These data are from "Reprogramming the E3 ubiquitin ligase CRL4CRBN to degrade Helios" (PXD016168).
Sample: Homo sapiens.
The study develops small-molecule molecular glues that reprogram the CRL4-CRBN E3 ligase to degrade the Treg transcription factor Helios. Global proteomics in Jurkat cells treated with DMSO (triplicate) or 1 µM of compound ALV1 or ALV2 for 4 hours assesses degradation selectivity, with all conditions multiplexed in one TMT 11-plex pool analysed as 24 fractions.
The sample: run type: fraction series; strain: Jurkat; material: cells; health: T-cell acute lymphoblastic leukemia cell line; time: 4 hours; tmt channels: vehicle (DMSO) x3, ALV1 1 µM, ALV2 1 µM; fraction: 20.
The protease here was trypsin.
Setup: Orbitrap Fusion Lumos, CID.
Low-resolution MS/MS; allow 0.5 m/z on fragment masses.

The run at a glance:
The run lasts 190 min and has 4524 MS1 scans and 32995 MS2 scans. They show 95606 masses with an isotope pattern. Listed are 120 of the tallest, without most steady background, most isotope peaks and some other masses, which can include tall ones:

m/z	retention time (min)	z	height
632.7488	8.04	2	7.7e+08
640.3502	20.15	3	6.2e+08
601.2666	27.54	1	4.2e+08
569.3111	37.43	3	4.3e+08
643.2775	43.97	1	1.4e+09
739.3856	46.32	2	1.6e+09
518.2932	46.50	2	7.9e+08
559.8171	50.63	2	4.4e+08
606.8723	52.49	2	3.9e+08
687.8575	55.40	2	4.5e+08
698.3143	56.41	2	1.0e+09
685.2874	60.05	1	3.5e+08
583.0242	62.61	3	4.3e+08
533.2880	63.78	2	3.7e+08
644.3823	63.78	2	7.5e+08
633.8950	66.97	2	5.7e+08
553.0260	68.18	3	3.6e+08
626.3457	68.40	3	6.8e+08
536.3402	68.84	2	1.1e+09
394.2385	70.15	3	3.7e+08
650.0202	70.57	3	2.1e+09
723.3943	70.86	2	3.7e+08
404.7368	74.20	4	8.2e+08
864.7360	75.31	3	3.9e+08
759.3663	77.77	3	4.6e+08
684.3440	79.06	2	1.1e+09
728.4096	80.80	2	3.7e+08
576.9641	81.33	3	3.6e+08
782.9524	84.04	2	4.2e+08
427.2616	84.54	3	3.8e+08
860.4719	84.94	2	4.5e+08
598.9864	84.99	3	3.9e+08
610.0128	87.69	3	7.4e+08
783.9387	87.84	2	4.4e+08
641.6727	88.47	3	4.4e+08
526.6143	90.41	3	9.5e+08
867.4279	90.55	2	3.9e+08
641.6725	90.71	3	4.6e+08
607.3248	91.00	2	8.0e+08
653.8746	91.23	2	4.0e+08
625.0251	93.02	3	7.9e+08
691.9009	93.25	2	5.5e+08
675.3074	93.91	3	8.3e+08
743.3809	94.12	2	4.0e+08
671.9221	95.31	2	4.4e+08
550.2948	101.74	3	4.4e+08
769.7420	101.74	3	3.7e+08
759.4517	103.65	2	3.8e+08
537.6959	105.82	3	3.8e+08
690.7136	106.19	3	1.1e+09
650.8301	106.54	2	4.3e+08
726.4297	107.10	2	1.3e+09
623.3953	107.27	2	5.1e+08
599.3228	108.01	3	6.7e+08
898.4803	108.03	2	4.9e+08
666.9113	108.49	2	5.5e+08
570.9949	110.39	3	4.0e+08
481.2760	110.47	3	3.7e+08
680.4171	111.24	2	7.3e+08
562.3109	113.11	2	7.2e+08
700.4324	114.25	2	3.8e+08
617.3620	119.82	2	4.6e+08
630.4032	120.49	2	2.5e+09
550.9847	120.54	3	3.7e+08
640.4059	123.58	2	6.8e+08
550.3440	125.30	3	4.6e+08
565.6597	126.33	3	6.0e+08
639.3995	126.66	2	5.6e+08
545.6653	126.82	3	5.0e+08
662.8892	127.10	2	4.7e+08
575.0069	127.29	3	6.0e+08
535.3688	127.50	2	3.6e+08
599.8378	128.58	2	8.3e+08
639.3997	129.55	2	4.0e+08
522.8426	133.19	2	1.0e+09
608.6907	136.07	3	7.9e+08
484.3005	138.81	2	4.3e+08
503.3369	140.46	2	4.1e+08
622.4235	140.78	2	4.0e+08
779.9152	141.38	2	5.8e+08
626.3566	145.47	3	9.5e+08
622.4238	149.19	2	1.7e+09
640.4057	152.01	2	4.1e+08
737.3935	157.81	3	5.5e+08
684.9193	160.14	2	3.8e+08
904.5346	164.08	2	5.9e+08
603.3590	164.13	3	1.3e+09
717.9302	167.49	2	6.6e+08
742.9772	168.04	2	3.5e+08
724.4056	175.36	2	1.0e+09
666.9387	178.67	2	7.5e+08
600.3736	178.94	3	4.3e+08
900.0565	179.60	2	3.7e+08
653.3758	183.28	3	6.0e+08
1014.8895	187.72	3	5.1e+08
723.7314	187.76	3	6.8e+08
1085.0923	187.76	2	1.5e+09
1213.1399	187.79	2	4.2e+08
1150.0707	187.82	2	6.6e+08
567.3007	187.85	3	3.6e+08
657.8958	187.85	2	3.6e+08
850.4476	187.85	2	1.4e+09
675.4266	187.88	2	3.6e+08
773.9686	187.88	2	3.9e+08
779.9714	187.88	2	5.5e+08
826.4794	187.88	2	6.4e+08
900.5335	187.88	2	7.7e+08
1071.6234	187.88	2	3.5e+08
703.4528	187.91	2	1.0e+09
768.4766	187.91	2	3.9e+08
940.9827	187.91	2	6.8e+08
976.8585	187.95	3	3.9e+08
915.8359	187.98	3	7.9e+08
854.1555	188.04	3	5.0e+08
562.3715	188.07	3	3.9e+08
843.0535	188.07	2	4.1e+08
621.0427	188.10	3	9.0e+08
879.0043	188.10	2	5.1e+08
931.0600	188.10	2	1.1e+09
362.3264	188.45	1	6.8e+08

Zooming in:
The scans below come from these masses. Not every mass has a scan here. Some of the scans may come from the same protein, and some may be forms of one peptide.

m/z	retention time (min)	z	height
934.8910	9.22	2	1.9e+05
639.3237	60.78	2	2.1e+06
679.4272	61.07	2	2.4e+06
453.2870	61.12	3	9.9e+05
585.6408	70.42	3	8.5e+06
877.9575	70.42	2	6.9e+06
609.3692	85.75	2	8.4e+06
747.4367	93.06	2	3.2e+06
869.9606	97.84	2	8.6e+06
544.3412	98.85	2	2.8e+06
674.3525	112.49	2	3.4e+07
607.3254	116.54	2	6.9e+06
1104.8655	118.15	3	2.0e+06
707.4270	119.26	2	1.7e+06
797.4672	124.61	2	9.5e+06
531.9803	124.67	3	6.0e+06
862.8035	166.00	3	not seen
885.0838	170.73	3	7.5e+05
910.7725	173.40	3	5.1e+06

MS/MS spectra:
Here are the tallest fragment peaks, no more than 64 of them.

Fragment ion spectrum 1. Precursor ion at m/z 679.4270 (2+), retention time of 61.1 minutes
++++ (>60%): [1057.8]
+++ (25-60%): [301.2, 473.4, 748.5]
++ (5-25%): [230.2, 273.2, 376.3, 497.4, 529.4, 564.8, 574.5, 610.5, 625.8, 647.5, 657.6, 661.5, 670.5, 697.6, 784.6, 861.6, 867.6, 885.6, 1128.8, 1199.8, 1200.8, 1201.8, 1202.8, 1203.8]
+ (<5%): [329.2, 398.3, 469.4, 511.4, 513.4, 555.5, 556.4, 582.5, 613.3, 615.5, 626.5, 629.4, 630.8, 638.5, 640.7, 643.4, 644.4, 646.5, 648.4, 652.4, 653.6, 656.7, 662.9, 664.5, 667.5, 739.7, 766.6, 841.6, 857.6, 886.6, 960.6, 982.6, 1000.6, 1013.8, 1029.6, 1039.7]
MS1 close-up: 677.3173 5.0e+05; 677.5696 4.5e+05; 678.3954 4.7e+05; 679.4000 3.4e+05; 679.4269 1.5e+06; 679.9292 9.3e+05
Call: (+229.16)-APVISSTPK(+229.16) (prob. 0.99)
Source protein: ATPase MORC2 (MORC2, Q9Y6X9)
Peaks accounted for: 273.2 (a1) | 301.2 (b1) | 376.3 (y1) | 398.3 (b2) | 469.4 (a3) | 473.4 (y2) | 497.4 (b3) | 529.4 (y8++) | 556.4 (y3-H2O) | 574.5 (y3) | 582.5 (a4) | 610.5 (b4) | 661.5 (y4) | 670.5 (parent-H2O++) | 697.6 (b5) | 748.5 (y5) | 766.6 (b6-H2O) | 784.6 (b6) | 857.6 (a7) | 861.6 (y6) | 867.6 (b7-H2O) | 885.6 (b7) | 886.6 (b7 13C) | 960.6 (y7) | 982.6 (b8) | 1039.7 (y8-H2O) | 1057.8 (y8)

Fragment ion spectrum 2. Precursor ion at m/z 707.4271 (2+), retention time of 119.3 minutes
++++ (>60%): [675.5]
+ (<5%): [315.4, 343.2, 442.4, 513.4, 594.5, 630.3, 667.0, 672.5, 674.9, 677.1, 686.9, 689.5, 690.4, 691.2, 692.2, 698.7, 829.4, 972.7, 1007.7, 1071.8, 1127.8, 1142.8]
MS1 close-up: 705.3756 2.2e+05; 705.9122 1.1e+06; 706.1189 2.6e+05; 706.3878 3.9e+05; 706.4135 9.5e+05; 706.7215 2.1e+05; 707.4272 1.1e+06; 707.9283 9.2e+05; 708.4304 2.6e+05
Call: (+229.16)-IVVM(+15.99)NNLLPR (prob. 0.90)
Source protein: Phosphatidylinositol 4-phosphate 5-kinase type-1 alpha (PIP5K1A, Q99755) (or a close relative)
Peaks accounted for: 343.2 (b1) | 698.7 (parent-H2O++) | 1071.8 (y9) | 1142.8 (b8)

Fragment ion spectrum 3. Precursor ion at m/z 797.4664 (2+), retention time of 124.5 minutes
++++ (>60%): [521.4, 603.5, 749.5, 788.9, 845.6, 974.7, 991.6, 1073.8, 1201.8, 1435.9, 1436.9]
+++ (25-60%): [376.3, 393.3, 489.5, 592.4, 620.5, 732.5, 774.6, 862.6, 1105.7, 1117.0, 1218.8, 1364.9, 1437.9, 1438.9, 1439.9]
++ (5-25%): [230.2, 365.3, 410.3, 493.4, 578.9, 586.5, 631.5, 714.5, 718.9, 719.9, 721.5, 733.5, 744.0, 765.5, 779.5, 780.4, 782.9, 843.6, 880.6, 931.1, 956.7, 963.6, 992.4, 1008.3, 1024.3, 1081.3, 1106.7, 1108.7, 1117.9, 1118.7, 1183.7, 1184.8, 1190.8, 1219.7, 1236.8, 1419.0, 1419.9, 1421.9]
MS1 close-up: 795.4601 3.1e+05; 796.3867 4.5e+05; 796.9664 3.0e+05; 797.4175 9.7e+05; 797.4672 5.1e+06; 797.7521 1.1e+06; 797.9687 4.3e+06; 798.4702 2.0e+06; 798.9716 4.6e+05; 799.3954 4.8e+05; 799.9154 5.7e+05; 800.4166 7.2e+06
Call: (+229.16)-YQVELENLK(+229.16) (prob. 0.99)
Source protein: TATA element modulatory factor (TMF1, P82094)
Peaks accounted for: 365.3 (a1) | 376.3 (y1) | 393.3 (b1) | 489.5 (y2) | 493.4 (a2) | 521.4 (b2) | 586.5 (y3-NH3) | 592.4 (a3) | 603.5 (y3) | 620.5 (b3) | 714.5 (y4-H2O) | 721.5 (a4) | 732.5 (y4) | 733.5 (y4 13C) | 749.5 (b4) | 788.9 (parent-H2O++) | 845.6 (y5) | 862.6 (b5) | 956.7 (y6-H2O) | 963.6 (a6) | 974.7 (y6) | 991.6 (b6) | 992.4 (b6 13C) | 1073.8 (y7) | 1105.7 (b7) | 1106.7 (b7 13C) | 1183.7 (y8-H2O) | 1184.8 (y8-NH3) | 1190.8 (a8) | 1201.8 (y8) | 1218.8 (b8) | 1219.7 (b8 13C)

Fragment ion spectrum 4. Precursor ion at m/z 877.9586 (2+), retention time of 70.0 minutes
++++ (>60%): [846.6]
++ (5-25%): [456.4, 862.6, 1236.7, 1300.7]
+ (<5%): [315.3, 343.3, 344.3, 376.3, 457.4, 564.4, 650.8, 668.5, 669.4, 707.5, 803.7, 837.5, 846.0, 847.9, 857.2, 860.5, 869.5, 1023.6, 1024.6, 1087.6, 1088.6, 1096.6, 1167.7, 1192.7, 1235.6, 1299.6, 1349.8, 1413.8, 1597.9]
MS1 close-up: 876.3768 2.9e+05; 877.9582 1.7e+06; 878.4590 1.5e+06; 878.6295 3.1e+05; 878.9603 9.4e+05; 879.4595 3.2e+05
Call: (+229.16)-IIPDC(+57.02)SM(+15.99)ESTK(+229.16) (prob. 0.90)
Source protein: Upstream stimulatory factor 1 (USF1, P22415)
Peaks accounted for: 343.3 (b1) | 376.3 (y1) | 456.4 (b2) | 457.4 (b2 13C) | 564.4 (y3) | 668.5 (b4) | 669.4 (b4 13C) | 1299.6 (y9)

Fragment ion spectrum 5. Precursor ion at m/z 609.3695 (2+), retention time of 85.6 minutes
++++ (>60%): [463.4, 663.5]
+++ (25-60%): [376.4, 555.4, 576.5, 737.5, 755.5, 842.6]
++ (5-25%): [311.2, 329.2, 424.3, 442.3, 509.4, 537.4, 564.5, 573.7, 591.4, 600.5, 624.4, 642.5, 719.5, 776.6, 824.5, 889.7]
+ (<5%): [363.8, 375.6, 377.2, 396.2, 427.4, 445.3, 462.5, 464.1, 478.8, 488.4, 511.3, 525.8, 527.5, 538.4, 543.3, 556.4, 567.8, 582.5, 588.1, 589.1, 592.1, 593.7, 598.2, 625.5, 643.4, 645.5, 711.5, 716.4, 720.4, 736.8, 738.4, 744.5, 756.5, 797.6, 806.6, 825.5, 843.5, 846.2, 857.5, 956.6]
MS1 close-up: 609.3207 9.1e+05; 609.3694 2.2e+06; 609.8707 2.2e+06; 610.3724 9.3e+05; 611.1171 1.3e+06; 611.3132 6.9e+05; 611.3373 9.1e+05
Call: EAQLLSLSK(+229.16) (prob. 0.99)
Source protein: TATA element modulatory factor (TMF1, P82094)
Peaks accounted for: 311.2 (b3-H2O) | 329.2 (b3) | 376.4 (y1) | 377.2 (y1 13C) | 424.3 (b4-H2O) | 442.3 (b4) | 463.4 (y2) | 509.4 (y7++) | 537.4 (b5-H2O) | 555.4 (b5) | 556.4 (b5 13C) | 576.5 (y3) | 600.5 (parent-H2O++) | 624.4 (b6-H2O) | 642.5 (b6) | 643.4 (b6 13C) | 645.5 (y4-H2O) | 663.5 (y4) | 737.5 (b7-H2O) | 755.5 (b7) | 756.5 (b7 13C) | 776.6 (y5) | 824.5 (b8-H2O) | 842.6 (b8) | 843.5 (b8 13C) | 889.7 (y6)

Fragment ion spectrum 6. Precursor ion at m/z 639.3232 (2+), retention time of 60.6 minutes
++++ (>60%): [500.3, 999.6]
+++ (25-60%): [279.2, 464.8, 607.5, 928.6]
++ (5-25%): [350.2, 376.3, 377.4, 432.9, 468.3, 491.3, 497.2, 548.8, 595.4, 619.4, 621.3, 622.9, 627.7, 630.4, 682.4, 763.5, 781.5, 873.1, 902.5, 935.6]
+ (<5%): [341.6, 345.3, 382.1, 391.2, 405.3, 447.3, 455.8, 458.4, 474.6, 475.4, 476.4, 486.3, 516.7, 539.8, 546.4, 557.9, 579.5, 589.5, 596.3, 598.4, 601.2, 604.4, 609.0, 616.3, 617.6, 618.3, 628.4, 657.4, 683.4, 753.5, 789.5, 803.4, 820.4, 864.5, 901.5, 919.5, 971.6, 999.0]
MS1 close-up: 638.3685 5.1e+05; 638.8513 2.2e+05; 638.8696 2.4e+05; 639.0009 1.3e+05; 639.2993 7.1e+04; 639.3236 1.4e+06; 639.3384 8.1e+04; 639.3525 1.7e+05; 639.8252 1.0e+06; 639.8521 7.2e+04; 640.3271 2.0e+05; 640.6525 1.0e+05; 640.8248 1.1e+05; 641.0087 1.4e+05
Call: (+229.16)-DLHSVM(+15.99)APY (prob. 0.99)
Source protein: Polyamine-modulated factor 1 (PMF1, Q6P1K2)
Peaks accounted for: 279.2 (y2) | 345.3 (b1) | 350.2 (y3) | 458.4 (b2) | 464.8 (b6++) | 497.2 (y4) | 500.3 (b7++) | 548.8 (b8++) | 595.4 (b3) | 630.4 (parent-H2O++) | 682.4 (b4) | 753.5 (a5) | 763.5 (b5-H2O) | 781.5 (b5) | 820.4 (y7) | 928.6 (b6) | 971.6 (a7) | 999.6 (b7)

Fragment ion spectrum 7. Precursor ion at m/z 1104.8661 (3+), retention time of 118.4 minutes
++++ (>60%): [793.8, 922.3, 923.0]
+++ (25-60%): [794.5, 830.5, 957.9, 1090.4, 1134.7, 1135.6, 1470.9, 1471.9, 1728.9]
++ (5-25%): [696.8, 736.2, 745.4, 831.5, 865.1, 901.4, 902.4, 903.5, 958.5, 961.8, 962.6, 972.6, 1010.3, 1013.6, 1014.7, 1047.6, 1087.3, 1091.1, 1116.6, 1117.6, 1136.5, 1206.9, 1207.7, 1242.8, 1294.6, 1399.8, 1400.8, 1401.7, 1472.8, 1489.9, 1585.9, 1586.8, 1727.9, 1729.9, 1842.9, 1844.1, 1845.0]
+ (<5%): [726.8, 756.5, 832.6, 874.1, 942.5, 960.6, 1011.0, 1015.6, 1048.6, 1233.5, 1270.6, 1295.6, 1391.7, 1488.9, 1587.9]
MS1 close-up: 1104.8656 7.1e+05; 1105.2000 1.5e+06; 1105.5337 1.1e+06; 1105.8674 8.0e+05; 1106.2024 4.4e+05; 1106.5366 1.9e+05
Call: (+229.16)-ELESSGAGSSPPAAPC(+57.02)PPPPGPAAAPEGDWAR (prob. 0.90)
Source protein: Zinc finger BED domain-containing protein 3 (ZBED3, Q96IU2)
Peaks accounted for: 793.8 (y16++) | 830.5 (y7) | 831.5 (y7 13C) | 901.4 (y8) | 902.4 (y8 13C) | 903.5 (b7) | 922.3 (y18++) | 942.5 (b8-H2O) | 957.9 (y19++) | 960.6 (b8) | 961.8 (b18++) | 972.6 (y9) | 1010.3 (b19++) | 1047.6 (b9) | 1048.6 (b9 13C) | 1087.3 (b21++) | 1090.4 (y22++) | 1116.6 (b10-H2O) | 1117.6 (b10-H2O 13C) | 1134.7 (b10) | 1294.6 (y13) | 1295.6 (y13 13C) | 1391.7 (y14) | 1399.8 (b13) | 1400.8 (b13 13C) | 1470.9 (b14) | 1488.9 (y15) | 1585.9 (y16) | 1727.9 (b16) | 1728.9 (y17-NH3) | 1729.9 (y17-NH3 13C) | 1842.9 (y18)

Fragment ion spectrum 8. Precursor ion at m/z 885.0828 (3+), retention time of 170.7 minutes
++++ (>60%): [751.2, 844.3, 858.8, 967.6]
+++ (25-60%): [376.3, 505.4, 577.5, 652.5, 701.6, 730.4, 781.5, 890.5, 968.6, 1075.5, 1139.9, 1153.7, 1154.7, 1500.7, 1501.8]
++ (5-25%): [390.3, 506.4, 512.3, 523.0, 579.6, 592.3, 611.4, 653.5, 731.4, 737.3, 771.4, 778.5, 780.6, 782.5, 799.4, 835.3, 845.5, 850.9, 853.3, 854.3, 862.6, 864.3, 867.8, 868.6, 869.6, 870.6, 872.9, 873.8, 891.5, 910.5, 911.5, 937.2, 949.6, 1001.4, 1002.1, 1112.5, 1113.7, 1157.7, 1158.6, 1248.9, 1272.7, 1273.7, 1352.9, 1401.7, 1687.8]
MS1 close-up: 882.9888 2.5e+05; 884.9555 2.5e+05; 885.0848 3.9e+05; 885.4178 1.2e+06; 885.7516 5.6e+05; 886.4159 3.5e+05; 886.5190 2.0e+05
Call: (+229.16)-C(+57.02)PNEC(+57.02)PGLDEVWGEEFEK(+229.16) (prob. 0.99)
Source protein: Ribonucleoside-diphosphate reductase large subunit (RRM1, P23921)
Peaks accounted for: 376.3 (y1) | 390.3 (b1) | 505.4 (y2) | 506.4 (y2 13C) | 523.0 (b7++) | 577.5 (y7++) | 652.5 (y3) | 653.5 (y3 13C) | 701.6 (b10++) | 730.4 (b4) | 731.4 (b4 13C) | 751.2 (b11++) | 781.5 (y4) | 782.5 (y4 13C) | 844.3 (b12++) | 862.6 (a5) | 872.9 (b13++) | 890.5 (b5) | 891.5 (b5 13C) | 910.5 (y5) | 911.5 (y5 13C) | 937.2 (b14++) | 949.6 (y6-H2O) | 967.6 (y6) | 968.6 (y6 13C) | 1001.4 (b15++) | 1139.9 (b17++) | 1153.7 (y7) | 1154.7 (y7 13C) | 1157.7 (b8) | 1272.7 (b9) | 1273.7 (b9 13C) | 1401.7 (b10) | 1500.7 (b11)

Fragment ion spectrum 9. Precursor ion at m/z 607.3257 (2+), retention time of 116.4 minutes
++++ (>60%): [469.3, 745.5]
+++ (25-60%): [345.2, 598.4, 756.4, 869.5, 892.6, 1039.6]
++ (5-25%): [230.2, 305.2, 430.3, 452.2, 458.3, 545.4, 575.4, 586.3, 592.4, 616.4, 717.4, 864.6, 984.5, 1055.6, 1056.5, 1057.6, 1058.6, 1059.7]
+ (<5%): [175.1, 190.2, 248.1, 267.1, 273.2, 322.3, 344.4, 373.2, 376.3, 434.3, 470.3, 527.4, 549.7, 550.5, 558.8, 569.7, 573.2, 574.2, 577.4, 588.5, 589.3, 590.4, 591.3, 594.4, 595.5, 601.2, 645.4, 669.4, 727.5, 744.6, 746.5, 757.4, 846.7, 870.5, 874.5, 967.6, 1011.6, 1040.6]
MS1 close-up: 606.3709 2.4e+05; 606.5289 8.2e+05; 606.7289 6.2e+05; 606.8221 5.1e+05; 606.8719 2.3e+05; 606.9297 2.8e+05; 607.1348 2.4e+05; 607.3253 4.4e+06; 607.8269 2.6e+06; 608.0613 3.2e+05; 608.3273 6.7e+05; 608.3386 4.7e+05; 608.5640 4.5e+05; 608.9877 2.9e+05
Call: (+229.16)-DISAEFFR (prob. 0.99)
Source protein: E3 ubiquitin-protein ligase Topors (TOPORS, Q9NS56)
Peaks accounted for: 175.1 (y1) | 305.2 (y2-NH3) | 322.3 (y2) | 345.2 (b1) | 430.3 (a2) | 452.2 (y3-NH3) | 458.3 (b2) | 469.3 (y3) | 470.3 (y3 13C) | 527.4 (b3-H2O) | 545.4 (b3) | 616.4 (b4) | 669.4 (y5) | 717.4 (a5) | 727.5 (b5-H2O) | 745.5 (b5) | 746.5 (b5 13C) | 756.4 (y6) | 757.4 (y6 13C) | 864.6 (a6) | 869.5 (y7) | 870.5 (y7 13C) | 874.5 (b6-H2O) | 892.6 (b6) | 1011.6 (a7) | 1039.6 (b7) | 1040.6 (b7 13C)

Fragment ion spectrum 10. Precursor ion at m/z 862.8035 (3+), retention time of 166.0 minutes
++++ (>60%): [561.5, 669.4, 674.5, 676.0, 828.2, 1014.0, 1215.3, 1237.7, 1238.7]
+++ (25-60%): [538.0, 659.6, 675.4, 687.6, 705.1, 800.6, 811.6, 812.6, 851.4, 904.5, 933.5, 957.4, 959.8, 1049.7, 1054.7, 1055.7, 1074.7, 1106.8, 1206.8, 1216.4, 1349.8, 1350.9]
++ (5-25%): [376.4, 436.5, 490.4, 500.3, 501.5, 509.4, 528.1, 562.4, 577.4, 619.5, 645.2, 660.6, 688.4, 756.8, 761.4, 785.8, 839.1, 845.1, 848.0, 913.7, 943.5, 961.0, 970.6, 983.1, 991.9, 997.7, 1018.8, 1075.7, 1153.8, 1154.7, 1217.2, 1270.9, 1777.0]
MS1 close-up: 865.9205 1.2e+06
Call: (+229.16)-EGAMSAQLGYPVVGWHIANK(+229.16) (prob. 0.99)
Source protein: Dystroglycan 1 (DAG1, Q14118)
Peaks accounted for: 376.4 (y1) | 490.4 (y2) | 509.4 (b8++) | 528.1 (y7++) | 538.0 (b9++) | 561.5 (y3) | 562.4 (y3 13C) | 577.4 (y8++) | 619.5 (b10++) | 674.5 (y4) | 756.8 (y11++) | 785.8 (y12++) | 811.6 (y5) | 812.6 (y5 13C) | 904.5 (b7) | 957.4 (b16++) | 997.7 (y6) | 1014.0 (b17++) | 1054.7 (y7) | 1055.7 (y7 13C) | 1074.7 (b9) | 1075.7 (b9 13C) | 1153.8 (y8) | 1237.7 (b10) | 1238.7 (b10 13C) | 1349.8 (y10) | 1350.9 (y10 13C)

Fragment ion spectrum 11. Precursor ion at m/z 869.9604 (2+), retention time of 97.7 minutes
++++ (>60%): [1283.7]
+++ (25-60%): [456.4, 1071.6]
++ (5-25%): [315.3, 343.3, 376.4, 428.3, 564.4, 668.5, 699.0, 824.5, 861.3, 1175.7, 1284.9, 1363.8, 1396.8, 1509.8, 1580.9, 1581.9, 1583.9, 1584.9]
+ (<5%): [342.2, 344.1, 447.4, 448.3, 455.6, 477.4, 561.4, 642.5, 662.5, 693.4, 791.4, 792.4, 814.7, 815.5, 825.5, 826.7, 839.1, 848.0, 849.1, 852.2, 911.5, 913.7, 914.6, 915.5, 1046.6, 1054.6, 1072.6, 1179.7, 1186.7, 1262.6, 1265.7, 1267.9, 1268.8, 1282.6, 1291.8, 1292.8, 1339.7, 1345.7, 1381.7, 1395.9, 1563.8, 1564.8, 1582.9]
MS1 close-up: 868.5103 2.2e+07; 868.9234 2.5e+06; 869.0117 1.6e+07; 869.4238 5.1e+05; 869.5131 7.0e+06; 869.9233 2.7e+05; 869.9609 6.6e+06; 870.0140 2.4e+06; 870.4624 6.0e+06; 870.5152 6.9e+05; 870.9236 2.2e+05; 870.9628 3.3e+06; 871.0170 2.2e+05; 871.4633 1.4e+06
Relative to scan 4, this peptide measures about 16.00 Da lighter. The peaks in common include that scan's b1, b2, b4, y1 and y3. Shifted by that mass: scan 4's y9 to 1283.7.
Call: (+229.16)-IIPDC(+57.02)SMESTK(+229.16) (prob. 0.99)
Source protein: Upstream stimulatory factor 1 (USF1, P22415)
Peaks accounted for: 315.3 (a1) | 343.3 (b1) | 376.4 (y1) | 428.3 (a2) | 456.4 (b2) | 477.4 (y2) | 564.4 (y3) | 642.5 (y9++) | 668.5 (b4) | 693.4 (y4) | 699.0 (y10++) | 824.5 (y5) | 825.5 (y5 13C) | 861.3 (parent-H2O++) | 911.5 (y6) | 915.5 (b6) | 1046.6 (b7) | 1071.6 (y7) | 1072.6 (y7 13C) | 1175.7 (b8) | 1186.7 (y8) | 1262.6 (b9) | 1265.7 (y9-H2O) | 1283.7 (y9) | 1284.9 (y9 13C) | 1363.8 (b10) | 1396.8 (y10)

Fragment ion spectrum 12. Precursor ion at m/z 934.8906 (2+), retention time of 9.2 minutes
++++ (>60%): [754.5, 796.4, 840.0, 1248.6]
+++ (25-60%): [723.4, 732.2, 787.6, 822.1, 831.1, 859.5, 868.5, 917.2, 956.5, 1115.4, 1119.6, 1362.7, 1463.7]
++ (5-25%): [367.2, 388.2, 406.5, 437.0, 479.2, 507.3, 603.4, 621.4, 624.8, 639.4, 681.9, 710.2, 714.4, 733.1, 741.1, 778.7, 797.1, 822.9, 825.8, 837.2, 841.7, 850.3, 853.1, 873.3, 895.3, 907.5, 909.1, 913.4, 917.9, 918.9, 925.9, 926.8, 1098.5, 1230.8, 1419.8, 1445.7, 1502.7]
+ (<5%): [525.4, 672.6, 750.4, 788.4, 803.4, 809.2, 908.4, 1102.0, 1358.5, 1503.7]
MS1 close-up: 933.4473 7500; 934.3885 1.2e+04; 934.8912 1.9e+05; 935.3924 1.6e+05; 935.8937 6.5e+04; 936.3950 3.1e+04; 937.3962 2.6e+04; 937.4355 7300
Call: (+229.16)-HGSGADSDYENTQSGD (prob. 0.99)
Source protein: ARF GTPase-activating protein GIT1 (GIT1, Q9Y2X7)
Peaks accounted for: 367.2 (b1) | 388.2 (y4-H2O) | 507.3 (y5) | 603.4 (y6-H2O) | 621.4 (b5-H2O or y6) | 624.8 (b10++) | 639.4 (b5) | 681.9 (b11++) | 750.4 (y7) | 754.5 (b6) | 796.4 (b13++) | 840.0 (b14++) | 841.7 (b7) | 868.5 (b15++) | 913.4 (y8) | 925.9 (parent-H2O++) | 956.5 (b8) | 1098.5 (y10-NH3) | 1115.4 (y10) | 1119.6 (b9) | 1248.6 (b10) | 1358.5 (y13) | 1362.7 (b11) | 1445.7 (y14 or b12-H2O) | 1463.7 (b12) | 1502.7 (y15) | 1503.7 (y15 13C)

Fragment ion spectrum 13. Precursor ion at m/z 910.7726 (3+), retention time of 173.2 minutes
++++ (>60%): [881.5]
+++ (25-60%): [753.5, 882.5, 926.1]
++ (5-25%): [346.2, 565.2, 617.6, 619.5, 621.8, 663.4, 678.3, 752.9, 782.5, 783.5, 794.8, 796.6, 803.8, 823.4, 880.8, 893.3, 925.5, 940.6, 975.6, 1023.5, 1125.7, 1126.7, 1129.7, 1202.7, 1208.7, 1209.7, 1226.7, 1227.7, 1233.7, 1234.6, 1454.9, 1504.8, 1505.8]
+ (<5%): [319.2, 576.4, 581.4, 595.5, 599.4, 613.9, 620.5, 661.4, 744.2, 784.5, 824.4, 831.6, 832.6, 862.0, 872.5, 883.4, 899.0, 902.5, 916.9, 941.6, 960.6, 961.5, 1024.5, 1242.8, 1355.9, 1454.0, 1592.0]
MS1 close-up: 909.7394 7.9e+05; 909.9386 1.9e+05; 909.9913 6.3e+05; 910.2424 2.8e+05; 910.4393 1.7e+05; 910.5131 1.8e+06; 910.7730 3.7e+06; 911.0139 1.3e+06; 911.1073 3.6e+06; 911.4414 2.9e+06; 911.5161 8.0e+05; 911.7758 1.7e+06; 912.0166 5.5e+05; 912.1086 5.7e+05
Call: (+229.16)-GVSAS(+79.97)AVPFTPSSPLLSC(+57.02)SQEGSR (prob. 0.60) or (+229.16)-GVS(+79.97)ASAVPFTPSSPLLSC(+57.02)SQEGSR (prob. 0.35)
Source protein: ARF GTPase-activating protein GIT1 (GIT1, Q9Y2X7)
Peaks accounted for (first sequence): 319.2 (y3) | 576.4 (y5) | 617.6 (y11++) | 663.4 (y6) | 752.9 (y14++) | 782.5 (b6) | 783.5 (b7-H3PO4) | 784.5 (b7-H3PO4 13C) | 803.8 (y15++) | 823.4 (y7) | 824.4 (y7 13C) | 862.0 (b16-H3PO4++) | 881.5 (b7) | 882.5 (b7 13C) | 925.5 (y17++) | 960.6 (b8-H2O) | 1023.5 (y9) | 1024.5 (y9 13C) | 1125.7 (b9) | 1126.7 (b9 13C) | 1129.7 (y21++) | 1208.7 (b10-H2O) | 1209.7 (b10-H2O 13C) | 1226.7 (b10) | 1233.7 (y11) | 1234.6 (y11 13C) | 1504.8 (y14)

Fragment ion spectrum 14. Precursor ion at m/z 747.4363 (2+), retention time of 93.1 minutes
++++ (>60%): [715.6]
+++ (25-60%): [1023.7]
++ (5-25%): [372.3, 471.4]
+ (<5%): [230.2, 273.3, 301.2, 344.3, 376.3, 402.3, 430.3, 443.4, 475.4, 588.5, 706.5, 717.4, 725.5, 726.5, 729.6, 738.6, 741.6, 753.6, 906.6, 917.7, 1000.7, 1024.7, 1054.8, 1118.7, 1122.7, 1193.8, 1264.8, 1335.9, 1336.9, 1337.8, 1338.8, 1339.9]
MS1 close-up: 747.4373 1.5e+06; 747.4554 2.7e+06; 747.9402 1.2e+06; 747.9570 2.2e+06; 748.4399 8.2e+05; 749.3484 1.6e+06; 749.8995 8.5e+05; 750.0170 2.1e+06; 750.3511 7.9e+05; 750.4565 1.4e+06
Call: (+229.16)-SIM(+15.99)AEELVK(+229.16) (prob. 0.85) or none of these (prob. 0.15)
Source protein: TATA element modulatory factor (TMF1, P82094)
Peaks accounted for: 376.3 (y1) | 402.3 (a2) | 430.3 (b2) | 475.4 (y2) | 588.5 (y3) | 717.4 (y4) | 738.6 (parent-H2O++) | 906.6 (b6) | 1118.7 (b8)

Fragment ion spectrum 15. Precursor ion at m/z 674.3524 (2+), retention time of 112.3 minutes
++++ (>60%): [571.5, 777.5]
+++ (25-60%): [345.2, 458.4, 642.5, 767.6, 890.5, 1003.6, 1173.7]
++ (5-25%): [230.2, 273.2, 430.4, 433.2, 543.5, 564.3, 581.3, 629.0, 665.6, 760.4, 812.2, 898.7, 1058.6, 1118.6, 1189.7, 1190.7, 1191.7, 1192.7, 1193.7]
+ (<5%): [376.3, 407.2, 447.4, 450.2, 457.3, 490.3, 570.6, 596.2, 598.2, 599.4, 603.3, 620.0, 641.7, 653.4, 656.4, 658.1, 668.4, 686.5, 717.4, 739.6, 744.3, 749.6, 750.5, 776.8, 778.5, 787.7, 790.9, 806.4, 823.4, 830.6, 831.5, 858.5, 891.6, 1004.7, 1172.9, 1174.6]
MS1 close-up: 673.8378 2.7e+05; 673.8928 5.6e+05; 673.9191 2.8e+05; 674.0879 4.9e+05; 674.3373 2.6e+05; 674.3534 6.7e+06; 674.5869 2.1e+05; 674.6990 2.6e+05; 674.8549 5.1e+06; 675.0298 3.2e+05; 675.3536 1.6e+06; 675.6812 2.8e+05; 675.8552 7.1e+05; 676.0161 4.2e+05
Call: (+229.16)-DLLPVMC(+57.02)DR (prob. 0.99)
Source protein: Ubiquitin carboxyl-terminal hydrolase 7 (USP7, Q93009)
Peaks accounted for: 273.2 (y2-NH3) | 345.2 (b1) | 430.4 (a2) | 433.2 (y3-NH3) | 450.2 (y3) | 458.4 (b2) | 543.5 (a3) | 564.3 (y4-NH3) | 571.5 (b3) | 581.3 (y4) | 665.6 (parent-H2O++) | 668.4 (b4) | 739.6 (a5) | 749.6 (b5-H2O) | 760.4 (y6-NH3) | 767.6 (b5) | 777.5 (y6) | 778.5 (y6 13C) | 890.5 (y7) | 891.6 (y7 13C) | 898.7 (b6) | 1003.6 (y8) | 1004.7 (y8 13C) | 1058.6 (b7) | 1173.7 (b8) | 1174.6 (b8 13C)

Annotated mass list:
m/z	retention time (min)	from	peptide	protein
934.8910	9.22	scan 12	(+229.16)-HGSGADSDYENTQSGD	GIT1
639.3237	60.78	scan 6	(+229.16)-DLHSVM(+15.99)APY	PMF1
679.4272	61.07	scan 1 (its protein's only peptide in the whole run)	(+229.16)-APVISSTPK(+229.16)	MORC2 (rests on one peptide)
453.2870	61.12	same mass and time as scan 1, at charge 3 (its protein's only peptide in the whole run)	(+229.16)-APVISSTPK(+229.16)	MORC2 (rests on one peptide)
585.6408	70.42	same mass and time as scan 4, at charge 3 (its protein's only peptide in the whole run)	(+229.16)-IIPDC(+57.02)SM(+15.99)ESTK(+229.16)	USF1 (rests on one peptide)
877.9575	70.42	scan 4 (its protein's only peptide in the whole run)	(+229.16)-IIPDC(+57.02)SM(+15.99)ESTK(+229.16)	USF1 (rests on one peptide)
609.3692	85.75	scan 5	EAQLLSLSK(+229.16)	TMF1
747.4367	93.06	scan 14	(+229.16)-SIM(+15.99)AEELVK(+229.16)	TMF1
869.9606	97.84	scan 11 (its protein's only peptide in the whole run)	(+229.16)-IIPDC(+57.02)SMESTK(+229.16)	USF1 (rests on one peptide)
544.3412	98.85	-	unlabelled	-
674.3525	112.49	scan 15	(+229.16)-DLLPVMC(+57.02)DR	USP7
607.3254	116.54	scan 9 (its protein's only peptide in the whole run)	(+229.16)-DISAEFFR	TOPORS (rests on one peptide)
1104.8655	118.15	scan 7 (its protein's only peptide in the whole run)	(+229.16)-ELESSGAGSSPPAAPC(+57.02)PPPPGPAAAPEGDWAR	ZBED3 (rests on one peptide)
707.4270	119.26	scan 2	(+229.16)-IVVM(+15.99)NNLLPR	PIP5K1A (or a close relative)
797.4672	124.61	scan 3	(+229.16)-YQVELENLK(+229.16)	TMF1
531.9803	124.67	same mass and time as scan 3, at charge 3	(+229.16)-YQVELENLK(+229.16)	TMF1
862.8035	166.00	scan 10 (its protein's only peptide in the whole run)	(+229.16)-EGAMSAQLGYPVVGWHIANK(+229.16)	DAG1 (rests on one peptide)
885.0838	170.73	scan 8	(+229.16)-C(+57.02)PNEC(+57.02)PGLDEVWGEEFEK(+229.16)	RRM1
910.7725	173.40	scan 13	(+229.16)-GVSAS(+79.97)AVPFTPSSPLLSC(+57.02)SQEGSR (site uncertain)	GIT1

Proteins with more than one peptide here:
- Scans 3, 5 and 14: 3 peptides of TATA element modulatory factor (TMF1, P82094). These scans cover residues 462-470, 866-874 and 1015-1023 of its 1093 residues.
- Scans 12 and 13: 2 peptides of ARF GTPase-activating protein GIT1 (GIT1, Q9Y2X7). These scans cover residues 559-582 and 590-605 of its 761 residues.